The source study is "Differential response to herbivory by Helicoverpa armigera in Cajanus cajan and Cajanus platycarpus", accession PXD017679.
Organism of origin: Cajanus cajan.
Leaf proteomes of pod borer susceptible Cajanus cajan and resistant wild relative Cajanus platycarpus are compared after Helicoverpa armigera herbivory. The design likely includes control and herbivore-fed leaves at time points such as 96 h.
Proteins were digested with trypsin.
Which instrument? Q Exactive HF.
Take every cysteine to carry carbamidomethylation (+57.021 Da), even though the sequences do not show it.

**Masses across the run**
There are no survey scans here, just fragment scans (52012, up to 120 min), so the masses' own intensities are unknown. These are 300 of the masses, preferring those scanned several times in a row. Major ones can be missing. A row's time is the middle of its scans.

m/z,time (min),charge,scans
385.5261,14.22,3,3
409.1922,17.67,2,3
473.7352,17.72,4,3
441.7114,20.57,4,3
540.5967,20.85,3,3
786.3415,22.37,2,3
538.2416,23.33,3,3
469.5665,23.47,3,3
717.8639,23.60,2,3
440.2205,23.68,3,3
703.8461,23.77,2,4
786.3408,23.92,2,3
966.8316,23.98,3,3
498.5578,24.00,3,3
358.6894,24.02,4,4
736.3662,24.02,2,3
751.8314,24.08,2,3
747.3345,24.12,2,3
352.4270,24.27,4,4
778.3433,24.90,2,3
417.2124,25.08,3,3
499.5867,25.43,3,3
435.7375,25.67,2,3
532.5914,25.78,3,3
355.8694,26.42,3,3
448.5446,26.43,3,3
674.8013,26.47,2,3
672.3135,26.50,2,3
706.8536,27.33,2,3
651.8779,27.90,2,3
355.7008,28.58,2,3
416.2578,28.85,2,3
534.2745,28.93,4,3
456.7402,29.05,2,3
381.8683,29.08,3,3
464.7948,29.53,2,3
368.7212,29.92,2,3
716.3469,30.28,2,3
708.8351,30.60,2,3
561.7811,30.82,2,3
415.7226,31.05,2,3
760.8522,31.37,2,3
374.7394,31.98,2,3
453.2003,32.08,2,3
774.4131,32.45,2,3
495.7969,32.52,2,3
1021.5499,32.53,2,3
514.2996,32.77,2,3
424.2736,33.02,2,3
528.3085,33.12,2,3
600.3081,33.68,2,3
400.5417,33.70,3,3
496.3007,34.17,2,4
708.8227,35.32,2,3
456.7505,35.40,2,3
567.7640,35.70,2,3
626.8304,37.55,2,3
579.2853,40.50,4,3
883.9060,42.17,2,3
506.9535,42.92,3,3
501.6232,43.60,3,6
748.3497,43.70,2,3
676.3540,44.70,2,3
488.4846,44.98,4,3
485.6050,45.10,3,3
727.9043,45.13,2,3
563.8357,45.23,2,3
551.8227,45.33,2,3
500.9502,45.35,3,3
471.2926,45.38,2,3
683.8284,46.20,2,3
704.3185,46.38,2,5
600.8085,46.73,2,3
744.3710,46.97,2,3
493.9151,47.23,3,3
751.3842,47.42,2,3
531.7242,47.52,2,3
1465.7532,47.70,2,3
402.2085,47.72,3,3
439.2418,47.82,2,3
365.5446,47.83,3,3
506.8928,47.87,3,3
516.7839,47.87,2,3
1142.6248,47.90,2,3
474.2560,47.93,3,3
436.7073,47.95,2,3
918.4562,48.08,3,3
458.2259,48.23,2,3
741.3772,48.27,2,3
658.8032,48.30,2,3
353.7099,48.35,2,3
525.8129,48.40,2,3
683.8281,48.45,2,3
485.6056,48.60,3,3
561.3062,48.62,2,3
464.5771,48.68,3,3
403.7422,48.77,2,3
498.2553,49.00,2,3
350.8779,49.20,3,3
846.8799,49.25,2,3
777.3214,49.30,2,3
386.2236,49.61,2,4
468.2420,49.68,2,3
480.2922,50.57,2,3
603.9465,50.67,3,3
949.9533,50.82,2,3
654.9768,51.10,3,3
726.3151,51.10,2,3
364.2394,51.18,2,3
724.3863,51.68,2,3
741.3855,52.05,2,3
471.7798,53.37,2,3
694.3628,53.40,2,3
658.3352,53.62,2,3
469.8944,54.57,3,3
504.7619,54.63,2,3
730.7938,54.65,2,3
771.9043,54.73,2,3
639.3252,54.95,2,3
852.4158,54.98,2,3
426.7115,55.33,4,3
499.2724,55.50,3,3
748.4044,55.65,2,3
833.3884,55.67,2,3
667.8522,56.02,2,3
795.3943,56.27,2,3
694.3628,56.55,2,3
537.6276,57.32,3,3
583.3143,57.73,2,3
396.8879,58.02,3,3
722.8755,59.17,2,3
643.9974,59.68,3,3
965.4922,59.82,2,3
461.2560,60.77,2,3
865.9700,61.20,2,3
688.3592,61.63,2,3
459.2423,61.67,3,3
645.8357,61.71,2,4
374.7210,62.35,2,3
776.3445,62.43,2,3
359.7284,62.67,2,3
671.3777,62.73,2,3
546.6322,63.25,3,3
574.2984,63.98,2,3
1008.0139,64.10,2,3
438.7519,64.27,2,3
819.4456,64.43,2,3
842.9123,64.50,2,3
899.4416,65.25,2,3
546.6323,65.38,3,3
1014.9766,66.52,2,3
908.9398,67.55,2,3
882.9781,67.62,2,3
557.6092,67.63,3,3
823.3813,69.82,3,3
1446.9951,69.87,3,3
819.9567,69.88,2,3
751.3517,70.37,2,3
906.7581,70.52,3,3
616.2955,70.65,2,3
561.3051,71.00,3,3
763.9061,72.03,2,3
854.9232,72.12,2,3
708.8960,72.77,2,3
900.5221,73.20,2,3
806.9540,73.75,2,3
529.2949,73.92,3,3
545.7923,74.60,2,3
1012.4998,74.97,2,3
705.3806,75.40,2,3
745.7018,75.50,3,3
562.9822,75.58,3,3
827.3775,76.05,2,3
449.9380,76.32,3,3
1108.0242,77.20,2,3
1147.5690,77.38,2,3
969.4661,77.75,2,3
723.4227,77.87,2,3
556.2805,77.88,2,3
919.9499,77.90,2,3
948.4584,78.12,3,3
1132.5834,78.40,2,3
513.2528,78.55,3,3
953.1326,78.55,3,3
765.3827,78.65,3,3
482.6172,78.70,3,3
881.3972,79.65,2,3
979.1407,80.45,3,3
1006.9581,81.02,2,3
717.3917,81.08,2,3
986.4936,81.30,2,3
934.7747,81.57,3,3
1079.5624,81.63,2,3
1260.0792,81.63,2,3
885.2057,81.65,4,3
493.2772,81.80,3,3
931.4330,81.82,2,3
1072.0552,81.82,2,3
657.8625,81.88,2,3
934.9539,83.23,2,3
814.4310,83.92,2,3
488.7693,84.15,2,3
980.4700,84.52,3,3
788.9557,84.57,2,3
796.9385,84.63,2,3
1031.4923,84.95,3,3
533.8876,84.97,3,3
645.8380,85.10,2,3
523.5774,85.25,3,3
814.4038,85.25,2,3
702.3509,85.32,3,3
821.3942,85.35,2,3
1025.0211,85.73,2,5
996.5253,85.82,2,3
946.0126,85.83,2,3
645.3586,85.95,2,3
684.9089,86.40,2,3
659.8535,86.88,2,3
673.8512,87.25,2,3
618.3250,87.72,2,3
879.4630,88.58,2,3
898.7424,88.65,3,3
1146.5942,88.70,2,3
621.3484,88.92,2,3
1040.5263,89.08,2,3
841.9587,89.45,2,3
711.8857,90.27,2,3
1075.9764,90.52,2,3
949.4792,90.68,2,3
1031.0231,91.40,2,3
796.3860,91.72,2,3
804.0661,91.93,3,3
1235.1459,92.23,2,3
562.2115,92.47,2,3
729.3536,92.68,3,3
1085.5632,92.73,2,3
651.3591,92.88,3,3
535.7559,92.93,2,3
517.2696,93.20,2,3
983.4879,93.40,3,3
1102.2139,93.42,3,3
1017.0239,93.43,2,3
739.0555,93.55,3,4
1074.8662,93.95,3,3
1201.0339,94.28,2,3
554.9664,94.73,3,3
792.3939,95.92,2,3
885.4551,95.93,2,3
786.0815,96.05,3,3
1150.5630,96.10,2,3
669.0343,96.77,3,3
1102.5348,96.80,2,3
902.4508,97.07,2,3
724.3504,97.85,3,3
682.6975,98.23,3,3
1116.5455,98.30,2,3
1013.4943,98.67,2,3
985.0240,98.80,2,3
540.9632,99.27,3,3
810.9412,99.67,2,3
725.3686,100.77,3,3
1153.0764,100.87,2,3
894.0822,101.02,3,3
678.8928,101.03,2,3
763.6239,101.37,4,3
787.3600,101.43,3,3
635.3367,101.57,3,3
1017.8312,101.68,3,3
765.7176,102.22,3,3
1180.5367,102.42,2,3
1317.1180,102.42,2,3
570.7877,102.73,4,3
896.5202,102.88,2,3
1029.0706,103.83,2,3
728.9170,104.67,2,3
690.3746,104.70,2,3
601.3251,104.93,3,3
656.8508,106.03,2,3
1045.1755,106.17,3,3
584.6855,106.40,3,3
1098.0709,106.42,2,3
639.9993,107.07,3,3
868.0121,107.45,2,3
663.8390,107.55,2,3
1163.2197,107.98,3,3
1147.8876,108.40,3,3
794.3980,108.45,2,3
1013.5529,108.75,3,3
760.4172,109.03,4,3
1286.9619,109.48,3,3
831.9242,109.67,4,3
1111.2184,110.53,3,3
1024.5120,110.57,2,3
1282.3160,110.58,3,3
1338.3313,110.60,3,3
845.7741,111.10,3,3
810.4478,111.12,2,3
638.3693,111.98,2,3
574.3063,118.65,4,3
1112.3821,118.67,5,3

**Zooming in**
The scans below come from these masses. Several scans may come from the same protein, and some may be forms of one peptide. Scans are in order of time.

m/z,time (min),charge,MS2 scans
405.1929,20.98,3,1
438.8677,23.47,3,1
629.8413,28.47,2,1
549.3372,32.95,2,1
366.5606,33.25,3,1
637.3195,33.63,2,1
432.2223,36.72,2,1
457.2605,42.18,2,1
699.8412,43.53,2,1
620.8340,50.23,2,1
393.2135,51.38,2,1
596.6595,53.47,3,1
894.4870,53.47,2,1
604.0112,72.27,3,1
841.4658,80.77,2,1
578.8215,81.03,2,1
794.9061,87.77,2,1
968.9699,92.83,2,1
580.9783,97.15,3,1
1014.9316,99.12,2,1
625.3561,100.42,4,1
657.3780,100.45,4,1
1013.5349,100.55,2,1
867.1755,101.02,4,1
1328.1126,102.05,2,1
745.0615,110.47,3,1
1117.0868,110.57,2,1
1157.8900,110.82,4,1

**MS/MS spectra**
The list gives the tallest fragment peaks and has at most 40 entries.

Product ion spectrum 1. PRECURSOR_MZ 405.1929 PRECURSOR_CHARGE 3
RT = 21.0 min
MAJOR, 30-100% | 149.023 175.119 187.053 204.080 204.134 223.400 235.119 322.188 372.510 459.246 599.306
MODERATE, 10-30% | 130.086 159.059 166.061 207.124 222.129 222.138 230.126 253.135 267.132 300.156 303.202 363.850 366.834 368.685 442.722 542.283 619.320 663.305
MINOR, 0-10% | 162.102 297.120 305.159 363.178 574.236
Sequences that fit: no reliable match

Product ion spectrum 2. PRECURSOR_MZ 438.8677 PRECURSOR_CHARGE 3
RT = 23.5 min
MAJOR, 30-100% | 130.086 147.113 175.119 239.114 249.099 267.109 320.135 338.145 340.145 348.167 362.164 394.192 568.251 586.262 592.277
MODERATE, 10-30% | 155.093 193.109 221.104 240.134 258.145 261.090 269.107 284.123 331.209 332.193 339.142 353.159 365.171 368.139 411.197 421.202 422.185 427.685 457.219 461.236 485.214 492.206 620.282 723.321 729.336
Sequences that fit: {"HEAFTHMEGQK": "almost certain"}
Source protein: pantothenate kinase (KK1_027172, A0A151S842)
Peaks accounted for: 130.086: y1-17; 147.113: y1; 239.114: a2; 249.099: b2-18; 258.145: y2-17; 261.090: int(ME); 267.109: b2; 269.107: int(HM); 320.135: b3-18; 332.193: y3; 338.145: b3; 353.159: b6-18(2+); 362.164: b6(2+); 365.171: y6(2+); 427.685: b7(2+); 457.219: a4; 461.236: y4; 485.214: b4; 492.206: b8(2+); 568.251: b5-18; 586.262: b5; 592.277: y5; 723.321: b6; 729.336: y6

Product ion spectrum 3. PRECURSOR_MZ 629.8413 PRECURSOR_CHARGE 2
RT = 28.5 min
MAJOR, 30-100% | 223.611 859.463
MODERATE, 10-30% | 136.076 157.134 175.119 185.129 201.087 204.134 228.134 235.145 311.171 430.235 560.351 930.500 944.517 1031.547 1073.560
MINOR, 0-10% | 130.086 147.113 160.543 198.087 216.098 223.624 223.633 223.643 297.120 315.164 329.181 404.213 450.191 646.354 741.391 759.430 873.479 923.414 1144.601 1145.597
Sequences that fit: {"INTAPSDSGLKR": "almost certain"}
Source protein: TVP38/TMEM64 family membrane protein slr0305 family (KK1_022753, A0A151TQ00)
Peaks accounted for: 175.119: y1; 198.087: int(NT-18); 216.098: int(NT); 228.134: b2; 311.171: b3-18; 329.181: b3; 430.235: y8(2+); 560.351: y5; 859.463: y8; 930.500: y9; 1031.547: y10; 1145.597: y11

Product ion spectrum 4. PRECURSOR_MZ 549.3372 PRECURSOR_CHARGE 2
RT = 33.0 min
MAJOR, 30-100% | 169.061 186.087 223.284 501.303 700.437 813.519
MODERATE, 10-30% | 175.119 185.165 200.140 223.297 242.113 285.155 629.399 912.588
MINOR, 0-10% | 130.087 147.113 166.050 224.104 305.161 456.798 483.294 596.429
Sequences that fit: {"GQVIAKPGSIK": "almost certain"}
Source protein: Elongation factor Tu (KK1_009901, A0A151TUE2)
Peaks accounted for: 130.087: y1-17; 147.113: y1; 169.061: b2-17; 186.087: b2; 200.140: int(AK); 224.104: int(PGS-18); 242.113: int(PGS); 285.155: b3; 456.798: y9(2+); 483.294: y5-18; 501.303: y5; 629.399: y6; 700.437: y7; 813.519: y8; 912.588: y9

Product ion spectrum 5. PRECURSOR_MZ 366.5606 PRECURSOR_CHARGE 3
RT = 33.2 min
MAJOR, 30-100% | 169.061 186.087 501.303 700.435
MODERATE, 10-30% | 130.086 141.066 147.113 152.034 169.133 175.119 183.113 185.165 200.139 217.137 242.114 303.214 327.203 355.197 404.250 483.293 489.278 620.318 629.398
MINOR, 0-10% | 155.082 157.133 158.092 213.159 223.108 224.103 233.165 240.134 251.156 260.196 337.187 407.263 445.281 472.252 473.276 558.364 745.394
Same neutral mass as scan 4, in a different charge state and at about the same time. The peaks in common include scan 4's b2, y1, y5, y6 and y7.
Sequences that fit: {"GQVIAKPGSIK": "almost certain"}
Source protein: Elongation factor Tu (KK1_009901, A0A151TUE2)
Peaks accounted for: 130.086: y1-17; 147.113: y1; 155.082: int(PG); 158.092: a2; 169.061: b2-17; 185.165: int(VI-28); 186.087: b2; 200.139: int(AK); 213.159: int(VI); 224.103: int(PGS-18); 242.114: int(PGS); 251.156: y5(2+); 260.196: y2; 355.197: int(PGSI); 404.250: y4; 407.263: y8(2+); 483.293: y5-18; 501.303: y5; 629.398: y6; 700.435: y7

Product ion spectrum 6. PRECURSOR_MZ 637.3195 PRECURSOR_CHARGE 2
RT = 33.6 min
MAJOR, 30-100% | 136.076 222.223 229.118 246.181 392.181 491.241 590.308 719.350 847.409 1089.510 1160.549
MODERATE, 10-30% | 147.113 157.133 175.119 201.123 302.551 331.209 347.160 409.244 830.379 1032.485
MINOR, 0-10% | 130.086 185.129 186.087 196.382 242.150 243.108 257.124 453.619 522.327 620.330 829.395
Sequences that fit: {"IAGGQQEVCGVR": "almost certain"}
Source protein: Stromal cell-derived factor 2-like protein (KK1_009507, A0A151TTG3)
Peaks accounted for: 157.133: a2; 175.119: y1; 185.129: b2; 186.087: int(GQ); 201.123: int(EV-28); 229.118: int(EV); 242.150: b3; 243.108: int(GGQ); 257.124: int(QQ); 331.209: y3; 491.241: y4; 590.308: y5; 719.350: y6; 829.395: y7-18; 830.379: y7-17; 847.409: y7; 1032.485: y9; 1089.510: y10; 1160.549: y11

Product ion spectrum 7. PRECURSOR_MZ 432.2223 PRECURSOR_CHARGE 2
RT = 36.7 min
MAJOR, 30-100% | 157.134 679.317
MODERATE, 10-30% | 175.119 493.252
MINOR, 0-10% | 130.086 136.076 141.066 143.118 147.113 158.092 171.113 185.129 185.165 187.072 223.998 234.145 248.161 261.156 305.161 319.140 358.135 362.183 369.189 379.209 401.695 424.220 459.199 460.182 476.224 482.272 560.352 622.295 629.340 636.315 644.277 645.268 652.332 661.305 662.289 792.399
Sequences that fit: {"AIGENGFR": "almost certain"}
Source protein: TVP38/TMEM64 family membrane protein slr0305 family (KK1_022753, A0A151TQ00)
Peaks accounted for: 143.118: int(IG-28); 157.134: a2; 158.092: y1-17; 171.113: int(IG); 175.119: y1; 185.129: b2; 187.072: int(GE); 305.161: y2-17; 319.140: int(NGF); 358.135: int(GENG); 362.183: y3-17; 379.209: y3; 476.224: y4-17; 493.252: y4; 622.295: y5; 661.305: y6-18; 662.289: y6-17; 679.317: y6; 792.399: y7

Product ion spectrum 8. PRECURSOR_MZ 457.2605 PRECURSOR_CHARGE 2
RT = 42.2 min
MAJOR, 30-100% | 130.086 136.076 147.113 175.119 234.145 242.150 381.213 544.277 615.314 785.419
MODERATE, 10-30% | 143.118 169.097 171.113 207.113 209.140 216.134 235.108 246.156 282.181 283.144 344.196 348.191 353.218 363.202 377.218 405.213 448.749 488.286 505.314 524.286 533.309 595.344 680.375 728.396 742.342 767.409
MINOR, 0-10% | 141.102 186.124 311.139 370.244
Sequences that fit: {"KGLAYFSK": "almost certain"}
Source protein: ATP synthase subunit a, chloroplastic (atpI, A0A151RU86)
Peaks accounted for: 130.086: y1-17; 136.076: imm. Y; 143.118: int(GL-28); 147.113: y1; 169.097: b2-17; 171.113: int(GL); 186.124: b2; 207.113: int(AY-28); 216.134: y2-18; 234.145: y2; 235.108: int(AY); 242.150: int(GLA); 282.181: b3-17; 283.144: int(YF-28); 311.139: int(YF); 348.191: int(LAY); 353.218: b4-17; 363.202: y3-18; 370.244: b4; 381.213: y3; 405.213: int(GLAY); 448.749: precursor-17(2+); 505.314: a5; 533.309: b5; 544.277: y4; 615.314: y5; 680.375: b6; 728.396: y6; 767.409: b7; 785.419: y7

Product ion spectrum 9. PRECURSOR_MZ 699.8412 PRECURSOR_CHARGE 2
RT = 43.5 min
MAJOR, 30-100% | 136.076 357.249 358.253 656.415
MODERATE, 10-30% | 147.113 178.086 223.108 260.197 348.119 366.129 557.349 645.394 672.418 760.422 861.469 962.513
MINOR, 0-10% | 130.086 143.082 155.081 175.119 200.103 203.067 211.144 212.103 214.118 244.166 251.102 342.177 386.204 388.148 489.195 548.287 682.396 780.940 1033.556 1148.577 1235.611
Sequences that fit: {"YSDATTDSNAIIK": "almost certain"}
Source protein: pantothenate kinase (KK1_027172, A0A151S842)
Peaks accounted for: 130.086: y1-17; 136.076: imm. Y; 147.113: y1; 203.067: int(SD); 223.108: a2; 251.102: b2; 260.197: y2; 348.119: b3-18; 366.129: b3; 386.204: int(SNAI); 388.148: int(DSNA); 645.394: y6; 760.422: y7; 861.469: y8; 962.513: y9; 1033.556: y10; 1148.577: y11; 1235.611: y12

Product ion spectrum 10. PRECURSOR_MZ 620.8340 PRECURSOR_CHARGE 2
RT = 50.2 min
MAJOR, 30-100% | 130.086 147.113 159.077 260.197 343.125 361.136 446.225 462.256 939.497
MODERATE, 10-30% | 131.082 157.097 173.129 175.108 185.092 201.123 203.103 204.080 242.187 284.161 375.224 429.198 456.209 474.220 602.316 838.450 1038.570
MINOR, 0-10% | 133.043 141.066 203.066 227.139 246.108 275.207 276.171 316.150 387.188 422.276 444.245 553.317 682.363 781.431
Sequences that fit: {"TTVTGVEMFKK": "almost certain"}
Source protein: Elongation factor Tu (KK1_009901, A0A151TUE2)
Peaks accounted for: 130.086: y1-17; 147.113: y1; 175.108: a2; 185.092: b2-18; 203.103: b2; 275.207: y2; 284.161: b3-18; 387.188: int(TGVE); 422.276: y3; 553.317: y4; 682.363: y5; 781.431: y6; 838.450: y7; 939.497: y8; 1038.570: y9

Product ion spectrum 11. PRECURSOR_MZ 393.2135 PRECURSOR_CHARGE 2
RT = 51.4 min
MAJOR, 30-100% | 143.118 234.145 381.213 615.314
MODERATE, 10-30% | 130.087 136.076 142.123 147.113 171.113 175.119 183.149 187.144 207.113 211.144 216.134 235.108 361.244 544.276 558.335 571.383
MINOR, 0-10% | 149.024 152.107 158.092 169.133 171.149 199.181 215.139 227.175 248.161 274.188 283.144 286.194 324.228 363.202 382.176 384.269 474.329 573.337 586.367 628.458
Compared with scan 8, this peptide measures about 128.09 Da lighter. Recurring here: that scan's y1, y2, y3, y4 and y5.
Sequences that fit: {"GLAYFSK": "almost certain"}
Source protein: ATP synthase subunit a, chloroplastic (atpI, A0A151RU86)
Peaks accounted for: 130.087: y1-17; 136.076: imm. Y; 143.118: a2; 147.113: y1; 171.113: b2; 207.113: int(AY-28); 216.134: y2-18; 234.145: y2; 235.108: int(AY); 363.202: y3-18; 381.213: y3; 382.176: int(AYF); 544.276: y4; 615.314: y5

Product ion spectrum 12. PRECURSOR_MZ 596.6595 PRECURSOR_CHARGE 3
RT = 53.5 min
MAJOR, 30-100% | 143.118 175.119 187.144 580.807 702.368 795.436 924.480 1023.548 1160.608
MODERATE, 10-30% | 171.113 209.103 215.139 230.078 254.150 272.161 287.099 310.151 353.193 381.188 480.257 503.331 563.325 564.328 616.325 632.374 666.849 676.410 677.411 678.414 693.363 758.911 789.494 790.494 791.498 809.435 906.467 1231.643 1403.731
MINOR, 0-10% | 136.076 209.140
Sequences that fit: {"GITIATAHVEYETVKR": "almost certain"}
Source protein: Elongation factor Tu (KK1_009901, A0A151TUE2)
Peaks accounted for: 136.076: imm. Y; 143.118: a2; 171.113: b2; 175.119: y1; 187.144: int(IT-28); 209.103: int(AH); 215.139: int(IT); 254.150: b3-18; 272.161: b3; 310.151: int(TAH); 381.188: int(ATAH); 503.331: y4; 580.807: y9(2+); 616.325: y10(2+); 632.374: y5; 666.849: y11(2+); 693.363: y12-18(2+); 702.368: y12(2+); 758.911: y13(2+); 795.436: y6; 809.435: y14(2+); 906.467: y7-18; 924.480: y7; 1023.548: y8; 1160.608: y9; 1231.643: y10; 1403.731: y12

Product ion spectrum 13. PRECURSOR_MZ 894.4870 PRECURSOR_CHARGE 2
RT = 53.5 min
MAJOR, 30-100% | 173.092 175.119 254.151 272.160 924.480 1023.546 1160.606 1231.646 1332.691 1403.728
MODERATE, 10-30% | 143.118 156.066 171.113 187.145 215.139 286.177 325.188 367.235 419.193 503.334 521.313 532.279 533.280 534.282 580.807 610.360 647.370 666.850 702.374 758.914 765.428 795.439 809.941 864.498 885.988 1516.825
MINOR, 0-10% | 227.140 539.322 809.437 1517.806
The same neutral mass as scan 12, in a different charge state and at about the same time. Shared peaks include scan 12's y9, y9(2+), y10, y11(2+), y12, y12(2+), y13(2+) and y14(2+).
Sequences that fit: {"GITIATAHVEYETVKR": "almost certain"}
Source protein: Elongation factor Tu (KK1_009901, A0A151TUE2)
Peaks accounted for: 143.118: a2; 171.113: b2; 173.092: int(AT); 175.119: y1; 187.145: int(IT-28); 215.139: int(IT); 254.151: b3-18; 272.160: b3; 286.177: int(TIA); 367.235: b4-18; 503.334: y4; 539.322: b6-18; 580.807: y9(2+); 610.360: b7-18; 666.850: y11(2+); 702.374: y12(2+); 758.914: y13(2+); 765.428: b8; 795.439: y6; 809.437: y14(2+); 809.941: y14(2+) 13C; 864.498: b9; 924.480: y7; 1023.546: y8; 1160.606: y9; 1231.646: y10; 1332.691: y11; 1403.728: y12; 1516.825: y13

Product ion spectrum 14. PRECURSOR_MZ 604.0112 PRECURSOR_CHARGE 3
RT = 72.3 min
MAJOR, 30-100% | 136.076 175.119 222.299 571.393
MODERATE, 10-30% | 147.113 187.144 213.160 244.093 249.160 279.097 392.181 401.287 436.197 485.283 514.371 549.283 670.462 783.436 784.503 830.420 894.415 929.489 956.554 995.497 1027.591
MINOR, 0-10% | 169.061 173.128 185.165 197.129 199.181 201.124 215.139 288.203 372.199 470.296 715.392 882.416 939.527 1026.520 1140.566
Sequences that fit: {"KILDQGQAGDNVGLLLR": "almost certain"}
Source protein: Elongation factor Tu (KK1_009901, A0A151TUE2)
Peaks accounted for: 175.119: y1; 244.093: int(DQ); 288.203: y2; 401.287: y3; 470.296: b4; 514.371: y4; 571.393: y5; 670.462: y6; 783.436: b7; 784.503: y7; 939.527: y9-17; 956.554: y9; 1026.520: b10; 1027.591: y10; 1140.566: b11

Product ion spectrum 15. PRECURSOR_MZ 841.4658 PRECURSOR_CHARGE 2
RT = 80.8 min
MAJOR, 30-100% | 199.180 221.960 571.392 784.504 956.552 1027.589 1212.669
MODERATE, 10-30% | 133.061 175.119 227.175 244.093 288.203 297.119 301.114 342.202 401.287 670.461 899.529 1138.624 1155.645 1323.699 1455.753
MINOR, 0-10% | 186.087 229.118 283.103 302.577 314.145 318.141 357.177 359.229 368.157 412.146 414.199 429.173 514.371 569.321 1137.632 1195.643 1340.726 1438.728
Compared with scan 14, this peptide measures about 128.09 Da lighter. Recurring here: that scan's y2, y3, y4, y5, y6, y7, y9 and y10. Shifted by that mass: scan 14's b4 to 342.202 (b3 here).
Sequences that fit: {"ILDQGQAGDNVGLLLR": "almost certain"}
Source protein: Elongation factor Tu (KK1_009901, A0A151TUE2)
Peaks accounted for: 175.119: y1; 186.087: int(QG); 199.180: a2; 227.175: b2; 229.118: int(LD); 244.093: int(DQ); 288.203: y2; 301.114: int(DQG); 314.145: int(QGQ); 342.202: b3; 357.177: int(LDQ); 401.287: y3; 414.199: int(LDQG); 429.173: int(DQGQ); 514.371: y4; 569.321: y11-18(2+); 571.392: y5; 670.461: y6; 784.504: y7; 899.529: y8; 956.552: y9; 1027.589: y10; 1137.632: y11-18; 1138.624: y11-17; 1155.645: y11; 1195.643: y12-17; 1212.669: y12; 1323.699: y13-17; 1340.726: y13; 1438.728: y14-17; 1455.753: y14

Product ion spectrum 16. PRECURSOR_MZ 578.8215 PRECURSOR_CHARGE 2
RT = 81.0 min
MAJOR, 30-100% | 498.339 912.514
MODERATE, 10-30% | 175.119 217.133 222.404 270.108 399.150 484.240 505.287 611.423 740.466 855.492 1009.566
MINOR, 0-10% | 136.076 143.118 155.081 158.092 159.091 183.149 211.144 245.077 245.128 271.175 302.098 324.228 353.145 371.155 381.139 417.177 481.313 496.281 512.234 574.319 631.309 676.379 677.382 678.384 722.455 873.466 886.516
Sequences that fit: {"FPGDEIPIIR": "almost certain"}
Source protein: Elongation factor Tu (KK1_009901, A0A151TUE2)
Peaks accounted for: 155.081: int(PG); 158.092: y1-17; 175.119: y1; 183.149: int(IP-28); 211.144: int(IP); 217.133: a2; 245.077: int(DE); 245.128: b2; 270.108: int(PGD); 271.175: y2-17; 302.098: int(GDE); 324.228: int(IPI); 399.150: int(PGDE); 417.177: b4; 481.313: y4-17; 496.281: y9-18(2+); 498.339: y4; 505.287: y9(2+); 512.234: int(PGDEI); 611.423: y5; 722.455: y6-18; 740.466: y6; 855.492: y7; 912.514: y8; 1009.566: y9

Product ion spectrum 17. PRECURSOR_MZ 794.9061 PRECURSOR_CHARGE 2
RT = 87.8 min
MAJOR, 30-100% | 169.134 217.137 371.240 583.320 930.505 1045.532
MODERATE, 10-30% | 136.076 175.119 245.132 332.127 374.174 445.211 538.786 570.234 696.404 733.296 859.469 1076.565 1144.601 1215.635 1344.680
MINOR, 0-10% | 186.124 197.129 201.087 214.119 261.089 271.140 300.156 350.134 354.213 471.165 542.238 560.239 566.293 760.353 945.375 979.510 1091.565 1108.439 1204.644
Sequences that fit: {"LMEAVDAYIPDPVR": "almost certain"}
Source protein: Elongation factor Tu (KK1_009901, A0A151TUE2)
Peaks accounted for: 136.076: imm. Y; 169.134: int(PV-28); 175.119: y1; 197.129: int(PV); 201.087: int(EA); 217.137: a2; 245.132: b2; 261.089: int(ME); 300.156: int(EAV); 332.127: int(MEA); 350.134: int(DAY); 354.213: y3-17; 371.240: y3; 374.174: b3; 445.211: b4; 566.293: y5-17; 583.320: y5; 696.404: y6; 859.469: y7; 930.505: y8; 1045.532: y9; 1144.601: y10; 1215.635: y11; 1344.680: y12

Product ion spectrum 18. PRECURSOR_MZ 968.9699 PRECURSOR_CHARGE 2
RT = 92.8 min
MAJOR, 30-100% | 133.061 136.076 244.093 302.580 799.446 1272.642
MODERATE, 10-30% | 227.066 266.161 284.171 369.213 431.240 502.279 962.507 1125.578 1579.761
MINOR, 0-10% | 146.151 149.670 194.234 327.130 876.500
Sequences that fit: {"DQIGSYFYYPSLAFHK selected as M+1": "almost certain"}
Source protein: L-ascorbate oxidase isogeny (KK1_030057, A0A151S0C6)
Peaks accounted for: 136.076: imm. Y; 227.066: b2-17; 244.093: b2; 266.161: y2-18; 284.171: y2; 369.213: int(PSLA); 431.240: y3; 502.279: y4; 799.446: y7; 962.507: y8; 1125.578: y9; 1272.642: y10; 1579.761: y13

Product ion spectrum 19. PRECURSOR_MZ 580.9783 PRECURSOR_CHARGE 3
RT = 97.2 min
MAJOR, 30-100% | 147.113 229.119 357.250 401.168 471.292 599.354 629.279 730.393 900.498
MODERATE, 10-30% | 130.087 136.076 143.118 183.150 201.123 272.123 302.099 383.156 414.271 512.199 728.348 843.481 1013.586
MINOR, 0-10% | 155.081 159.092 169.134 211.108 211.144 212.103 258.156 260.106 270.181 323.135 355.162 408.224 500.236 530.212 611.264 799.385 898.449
Sequences that fit: {"VGDEVEVLGLMQGGPLK": "almost certain"}
Source protein: Elongation factor Tu (KK1_009901, A0A151TUE2)
Peaks accounted for: 130.087: y1-17; 147.113: y1; 155.081: int(GP); 183.150: int(PL-28); 201.123: int(EV-28); 211.108: int(EV-18); 211.144: int(PL); 212.103: int(GGP); 229.119: int(EV); 260.106: int(MQ); 270.181: int(VLG); 272.123: b3; 302.099: int(GDE); 357.250: y3; 383.156: b4-18; 401.168: b4; 414.271: y4; 471.292: y5; 500.236: b5; 599.354: y6; 611.264: b6-18; 629.279: b6; 728.348: b7; 730.393: y7; 843.481: y8; 898.449: b9; 900.498: y9; 1013.586: y10

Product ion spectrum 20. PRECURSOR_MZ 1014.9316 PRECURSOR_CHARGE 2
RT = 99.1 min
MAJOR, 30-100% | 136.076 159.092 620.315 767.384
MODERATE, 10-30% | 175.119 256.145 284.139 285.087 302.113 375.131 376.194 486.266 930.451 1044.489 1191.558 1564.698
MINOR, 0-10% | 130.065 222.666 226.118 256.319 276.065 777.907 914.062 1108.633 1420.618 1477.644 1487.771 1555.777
Sequences that fit: {"WDYSGNDFNYFPFGSGR": "almost certain"}
Source protein: Flavonoid 3'-monooxygenase (KK1_002695, A0A151SNP7)
Peaks accounted for: 136.076: imm. Y; 159.092: imm. W; 175.119: y1; 302.113: b2; 376.194: y4; 620.315: y6; 767.384: y7; 930.451: y8; 1044.489: y9; 1191.558: y10; 1420.618: y12; 1477.644: y13

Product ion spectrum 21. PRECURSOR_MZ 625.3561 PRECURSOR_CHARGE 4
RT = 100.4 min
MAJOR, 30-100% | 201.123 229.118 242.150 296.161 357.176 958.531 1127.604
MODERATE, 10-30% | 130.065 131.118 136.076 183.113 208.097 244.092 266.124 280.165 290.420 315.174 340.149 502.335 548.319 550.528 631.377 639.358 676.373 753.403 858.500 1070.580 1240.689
Sequences that fit: {"LQDILPSIIHQLGPDNLENLKK": "highly likely"}
Source protein: Nascent polypeptide-associated complex subunit beta (KK1_044837, A0A151QV41)
Peaks accounted for: 183.113: int(SI-18); 201.123: int(SI); 229.118: int(DI); 242.150: b2; 244.092: int(QD); 266.124: int(HQ); 340.149: b3-17; 357.176: b3; 502.335: y4; 548.319: int(PSIIH); 631.377: y5; 639.358: y17(3+); 676.373: int(PSIIHQ); 753.403: y13(2+); 858.500: y7; 958.531: y17(2+); 1070.580: y9; 1127.604: y10; 1240.689: y11

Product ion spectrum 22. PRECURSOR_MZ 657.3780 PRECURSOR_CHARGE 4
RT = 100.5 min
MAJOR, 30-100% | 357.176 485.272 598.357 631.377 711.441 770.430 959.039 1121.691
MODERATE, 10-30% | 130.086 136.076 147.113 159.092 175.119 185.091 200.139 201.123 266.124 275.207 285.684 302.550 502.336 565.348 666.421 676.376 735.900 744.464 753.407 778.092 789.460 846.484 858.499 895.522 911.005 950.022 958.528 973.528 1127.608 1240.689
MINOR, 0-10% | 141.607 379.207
Compared with scan 21, this peptide measures about 128.09 Da heavier. Shared peaks include scan 21's y4, y5, y7, y10, y11, y13(2+) and y17(2+). Moved by the same mass: scan 21's b3 to 485.272 (b4 here).
Sequences that fit: {"KLQDILPSIIHQLGPDNLENLKK": "almost certain"}
Source protein: Nascent polypeptide-associated complex subunit beta (KK1_044837, A0A151QV41)
Peaks accounted for: 130.086: y1-17; 147.113: y1; 185.091: int(PS); 201.123: int(SI); 266.124: int(HQ); 275.207: y2; 357.176: int(LQD); 379.207: int(IHQ); 485.272: b4; 502.336: y4; 598.357: b5; 631.377: y5; 676.376: int(PSIIHQ); 711.441: b6; 744.464: y6; 753.407: y13(2+); 858.499: y7; 895.522: b8; 950.022: y17-17(2+); 958.528: y17(2+); 973.528: y8; 1121.691: b10; 1127.608: y10; 1240.689: y11

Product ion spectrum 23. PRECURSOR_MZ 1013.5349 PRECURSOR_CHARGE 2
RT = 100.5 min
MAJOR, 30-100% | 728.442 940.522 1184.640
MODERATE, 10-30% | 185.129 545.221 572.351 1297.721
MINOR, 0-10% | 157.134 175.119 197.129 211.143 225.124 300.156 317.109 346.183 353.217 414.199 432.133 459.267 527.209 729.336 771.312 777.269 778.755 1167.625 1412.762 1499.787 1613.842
Sequences that fit: {"AILDGGSDLPFPDGVIINGR": "almost certain"}
Source protein: L-ascorbate oxidase isogeny (KK1_030057, A0A151S0C6)
Peaks accounted for: 157.134: a2; 175.119: y1; 185.129: b2; 211.143: int(LP); 317.109: int(DGGS); 346.183: y3; 459.267: y4; 572.351: y5; 728.442: y7; 729.336: b8; 940.522: y9; 1167.625: y11-17; 1184.640: y11; 1297.721: y12; 1412.762: y13; 1499.787: y14; 1613.842: y16

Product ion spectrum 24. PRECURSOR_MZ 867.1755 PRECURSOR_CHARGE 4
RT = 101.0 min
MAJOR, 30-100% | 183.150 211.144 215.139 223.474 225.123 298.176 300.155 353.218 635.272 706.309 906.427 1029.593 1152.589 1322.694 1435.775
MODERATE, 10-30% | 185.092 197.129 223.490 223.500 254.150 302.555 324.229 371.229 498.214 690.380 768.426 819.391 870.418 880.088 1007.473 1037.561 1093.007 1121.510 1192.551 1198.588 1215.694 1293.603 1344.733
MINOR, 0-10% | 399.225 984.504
Sequences that fit: unassigned

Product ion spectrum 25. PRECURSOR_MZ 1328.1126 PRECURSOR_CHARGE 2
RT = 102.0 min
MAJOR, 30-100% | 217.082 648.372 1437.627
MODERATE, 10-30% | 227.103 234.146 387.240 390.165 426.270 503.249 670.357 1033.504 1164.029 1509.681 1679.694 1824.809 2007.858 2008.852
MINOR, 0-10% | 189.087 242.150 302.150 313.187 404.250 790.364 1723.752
Sequences that fit: unidentified

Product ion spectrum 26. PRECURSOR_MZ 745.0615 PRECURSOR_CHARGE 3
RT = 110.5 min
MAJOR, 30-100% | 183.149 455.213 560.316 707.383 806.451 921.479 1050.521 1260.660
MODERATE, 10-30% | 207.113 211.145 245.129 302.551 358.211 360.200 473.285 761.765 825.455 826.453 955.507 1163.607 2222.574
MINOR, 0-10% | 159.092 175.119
Sequences that fit: {"QLDKPFLMPIEDVFSIQGR": "almost certain"}
Source protein: Elongation factor Tu (KK1_009901, A0A151TUE2)
Peaks accounted for: 175.119: y1; 183.149: int(PI-28); 211.145: int(PI); 245.129: int(PF); 358.211: int(PFL); 360.200: y3; 455.213: int(PIED); 473.285: y4; 560.316: y5; 707.383: y6; 806.451: y7; 825.455: b7-17; 826.453: b7-17 13C; 921.479: y8; 955.507: b8-18; 1050.521: y9; 1163.607: y10; 1260.660: y11

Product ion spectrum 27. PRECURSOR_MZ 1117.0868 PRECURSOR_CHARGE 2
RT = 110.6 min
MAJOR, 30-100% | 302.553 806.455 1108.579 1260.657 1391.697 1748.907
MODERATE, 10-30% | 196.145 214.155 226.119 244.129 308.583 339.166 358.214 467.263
Sequences that fit: {"QLDKPFLMPIEDVFSIQGR": "about even"}
Source protein: Elongation factor Tu (KK1_009901, A0A151TUE2), if the peptide is right
Peaks accounted for: 214.155: a2; 244.129: int(DK); 339.166: b3-18; 358.214: int(PFL); 467.263: b4-18; 806.455: y7; 1108.579: precursor-17(2+); 1260.657: y11; 1391.697: y12; 1748.907: y15

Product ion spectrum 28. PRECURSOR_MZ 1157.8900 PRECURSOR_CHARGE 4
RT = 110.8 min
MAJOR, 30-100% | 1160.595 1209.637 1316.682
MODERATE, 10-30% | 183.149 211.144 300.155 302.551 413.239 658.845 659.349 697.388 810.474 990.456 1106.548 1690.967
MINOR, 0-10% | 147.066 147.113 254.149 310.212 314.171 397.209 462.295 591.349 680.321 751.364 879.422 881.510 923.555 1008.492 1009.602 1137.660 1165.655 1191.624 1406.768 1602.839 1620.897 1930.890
Sequences that fit: no reliable match

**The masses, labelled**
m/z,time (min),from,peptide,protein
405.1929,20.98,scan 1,unlabelled,-
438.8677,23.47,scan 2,HEAFTHMEGQK,pantothenate kinase (A0A151S842)
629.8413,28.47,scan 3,INTAPSDSGLKR,TVP38/TMEM64 family membrane protein slr0305 family (A0A151TQ00)
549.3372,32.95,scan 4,GQVIAKPGSIK,Elongation factor Tu (A0A151TUE2)
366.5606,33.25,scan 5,GQVIAKPGSIK,Elongation factor Tu (A0A151TUE2)
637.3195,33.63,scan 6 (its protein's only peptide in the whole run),IAGGQQEVCGVR,Stromal cell-derived factor 2-like protein (A0A151TTG3) (rests on one peptide)
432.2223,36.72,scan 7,AIGENGFR,TVP38/TMEM64 family membrane protein slr0305 family (A0A151TQ00)
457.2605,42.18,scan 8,KGLAYFSK,atpI
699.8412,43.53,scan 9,YSDATTDSNAIIK,pantothenate kinase (A0A151S842)
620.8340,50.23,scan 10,TTVTGVEMFKK,Elongation factor Tu (A0A151TUE2)
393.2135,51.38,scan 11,GLAYFSK,atpI
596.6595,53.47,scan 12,GITIATAHVEYETVKR,Elongation factor Tu (A0A151TUE2)
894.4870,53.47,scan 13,GITIATAHVEYETVKR,Elongation factor Tu (A0A151TUE2)
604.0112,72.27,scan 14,KILDQGQAGDNVGLLLR,Elongation factor Tu (A0A151TUE2)
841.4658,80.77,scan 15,ILDQGQAGDNVGLLLR,Elongation factor Tu (A0A151TUE2)
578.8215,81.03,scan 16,FPGDEIPIIR,Elongation factor Tu (A0A151TUE2)
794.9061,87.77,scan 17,LMEAVDAYIPDPVR,Elongation factor Tu (A0A151TUE2)
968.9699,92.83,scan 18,DQIGSYFYYPSLAFHK selected as M+1,L-ascorbate oxidase isogeny (A0A151S0C6)
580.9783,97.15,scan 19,VGDEVEVLGLMQGGPLK,Elongation factor Tu (A0A151TUE2)
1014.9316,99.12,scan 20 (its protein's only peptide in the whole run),WDYSGNDFNYFPFGSGR,Flavonoid 3'-monooxygenase (A0A151SNP7) (rests on one peptide)
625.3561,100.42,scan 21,LQDILPSIIHQLGPDNLENLKK,Nascent polypeptide-associated complex subunit beta (A0A151QV41)
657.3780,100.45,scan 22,KLQDILPSIIHQLGPDNLENLKK,Nascent polypeptide-associated complex subunit beta (A0A151QV41)
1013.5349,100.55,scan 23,AILDGGSDLPFPDGVIINGR,L-ascorbate oxidase isogeny (A0A151S0C6)
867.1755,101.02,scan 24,unlabelled,-
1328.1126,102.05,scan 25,unlabelled,-
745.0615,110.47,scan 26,QLDKPFLMPIEDVFSIQGR,Elongation factor Tu (A0A151TUE2)
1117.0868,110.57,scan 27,QLDKPFLMPIEDVFSIQGR (uncertain),"Elongation factor Tu (A0A151TUE2), if the peptide is right"
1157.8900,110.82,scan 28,unlabelled,-

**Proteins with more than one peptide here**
- Scans 2 and 9: 2 peptides of pantothenate kinase (KK1_027172, A0A151S842). These scans cover residues 127-139 and 182-192 of its 432 residues.
- Scans 3 and 7: 2 peptides of TVP38/TMEM64 family membrane protein slr0305 family (KK1_022753, A0A151TQ00). These scans cover residues 67-78 and 226-233 of its 272 residues.
- Scans 4, 5, 10, 12, 13, 14, 15, 16, 17, 19 and 26: 9 peptides of Elongation factor Tu (KK1_009901, A0A151TUE2). These scans cover residues 114-129, 217-226, 248-280, 295-338 and 348-358 of its 452 residues. Scan 27 may belong here too.
- Scans 8 and 11: 2 peptides of ATP synthase subunit a, chloroplastic (atpI, A0A151RU86). These scans cover residues 156-163 of its 247 residues.
- Scans 18 and 23: 2 peptides of L-ascorbate oxidase isogeny (KK1_030057, A0A151S0C6). These scans cover residues 119-134 and 178-197 of its 542 residues.
- Scans 21 and 22: 2 peptides of Nascent polypeptide-associated complex subunit beta (KK1_044837, A0A151QV41). These scans cover residues 92-114 of its 160 residues.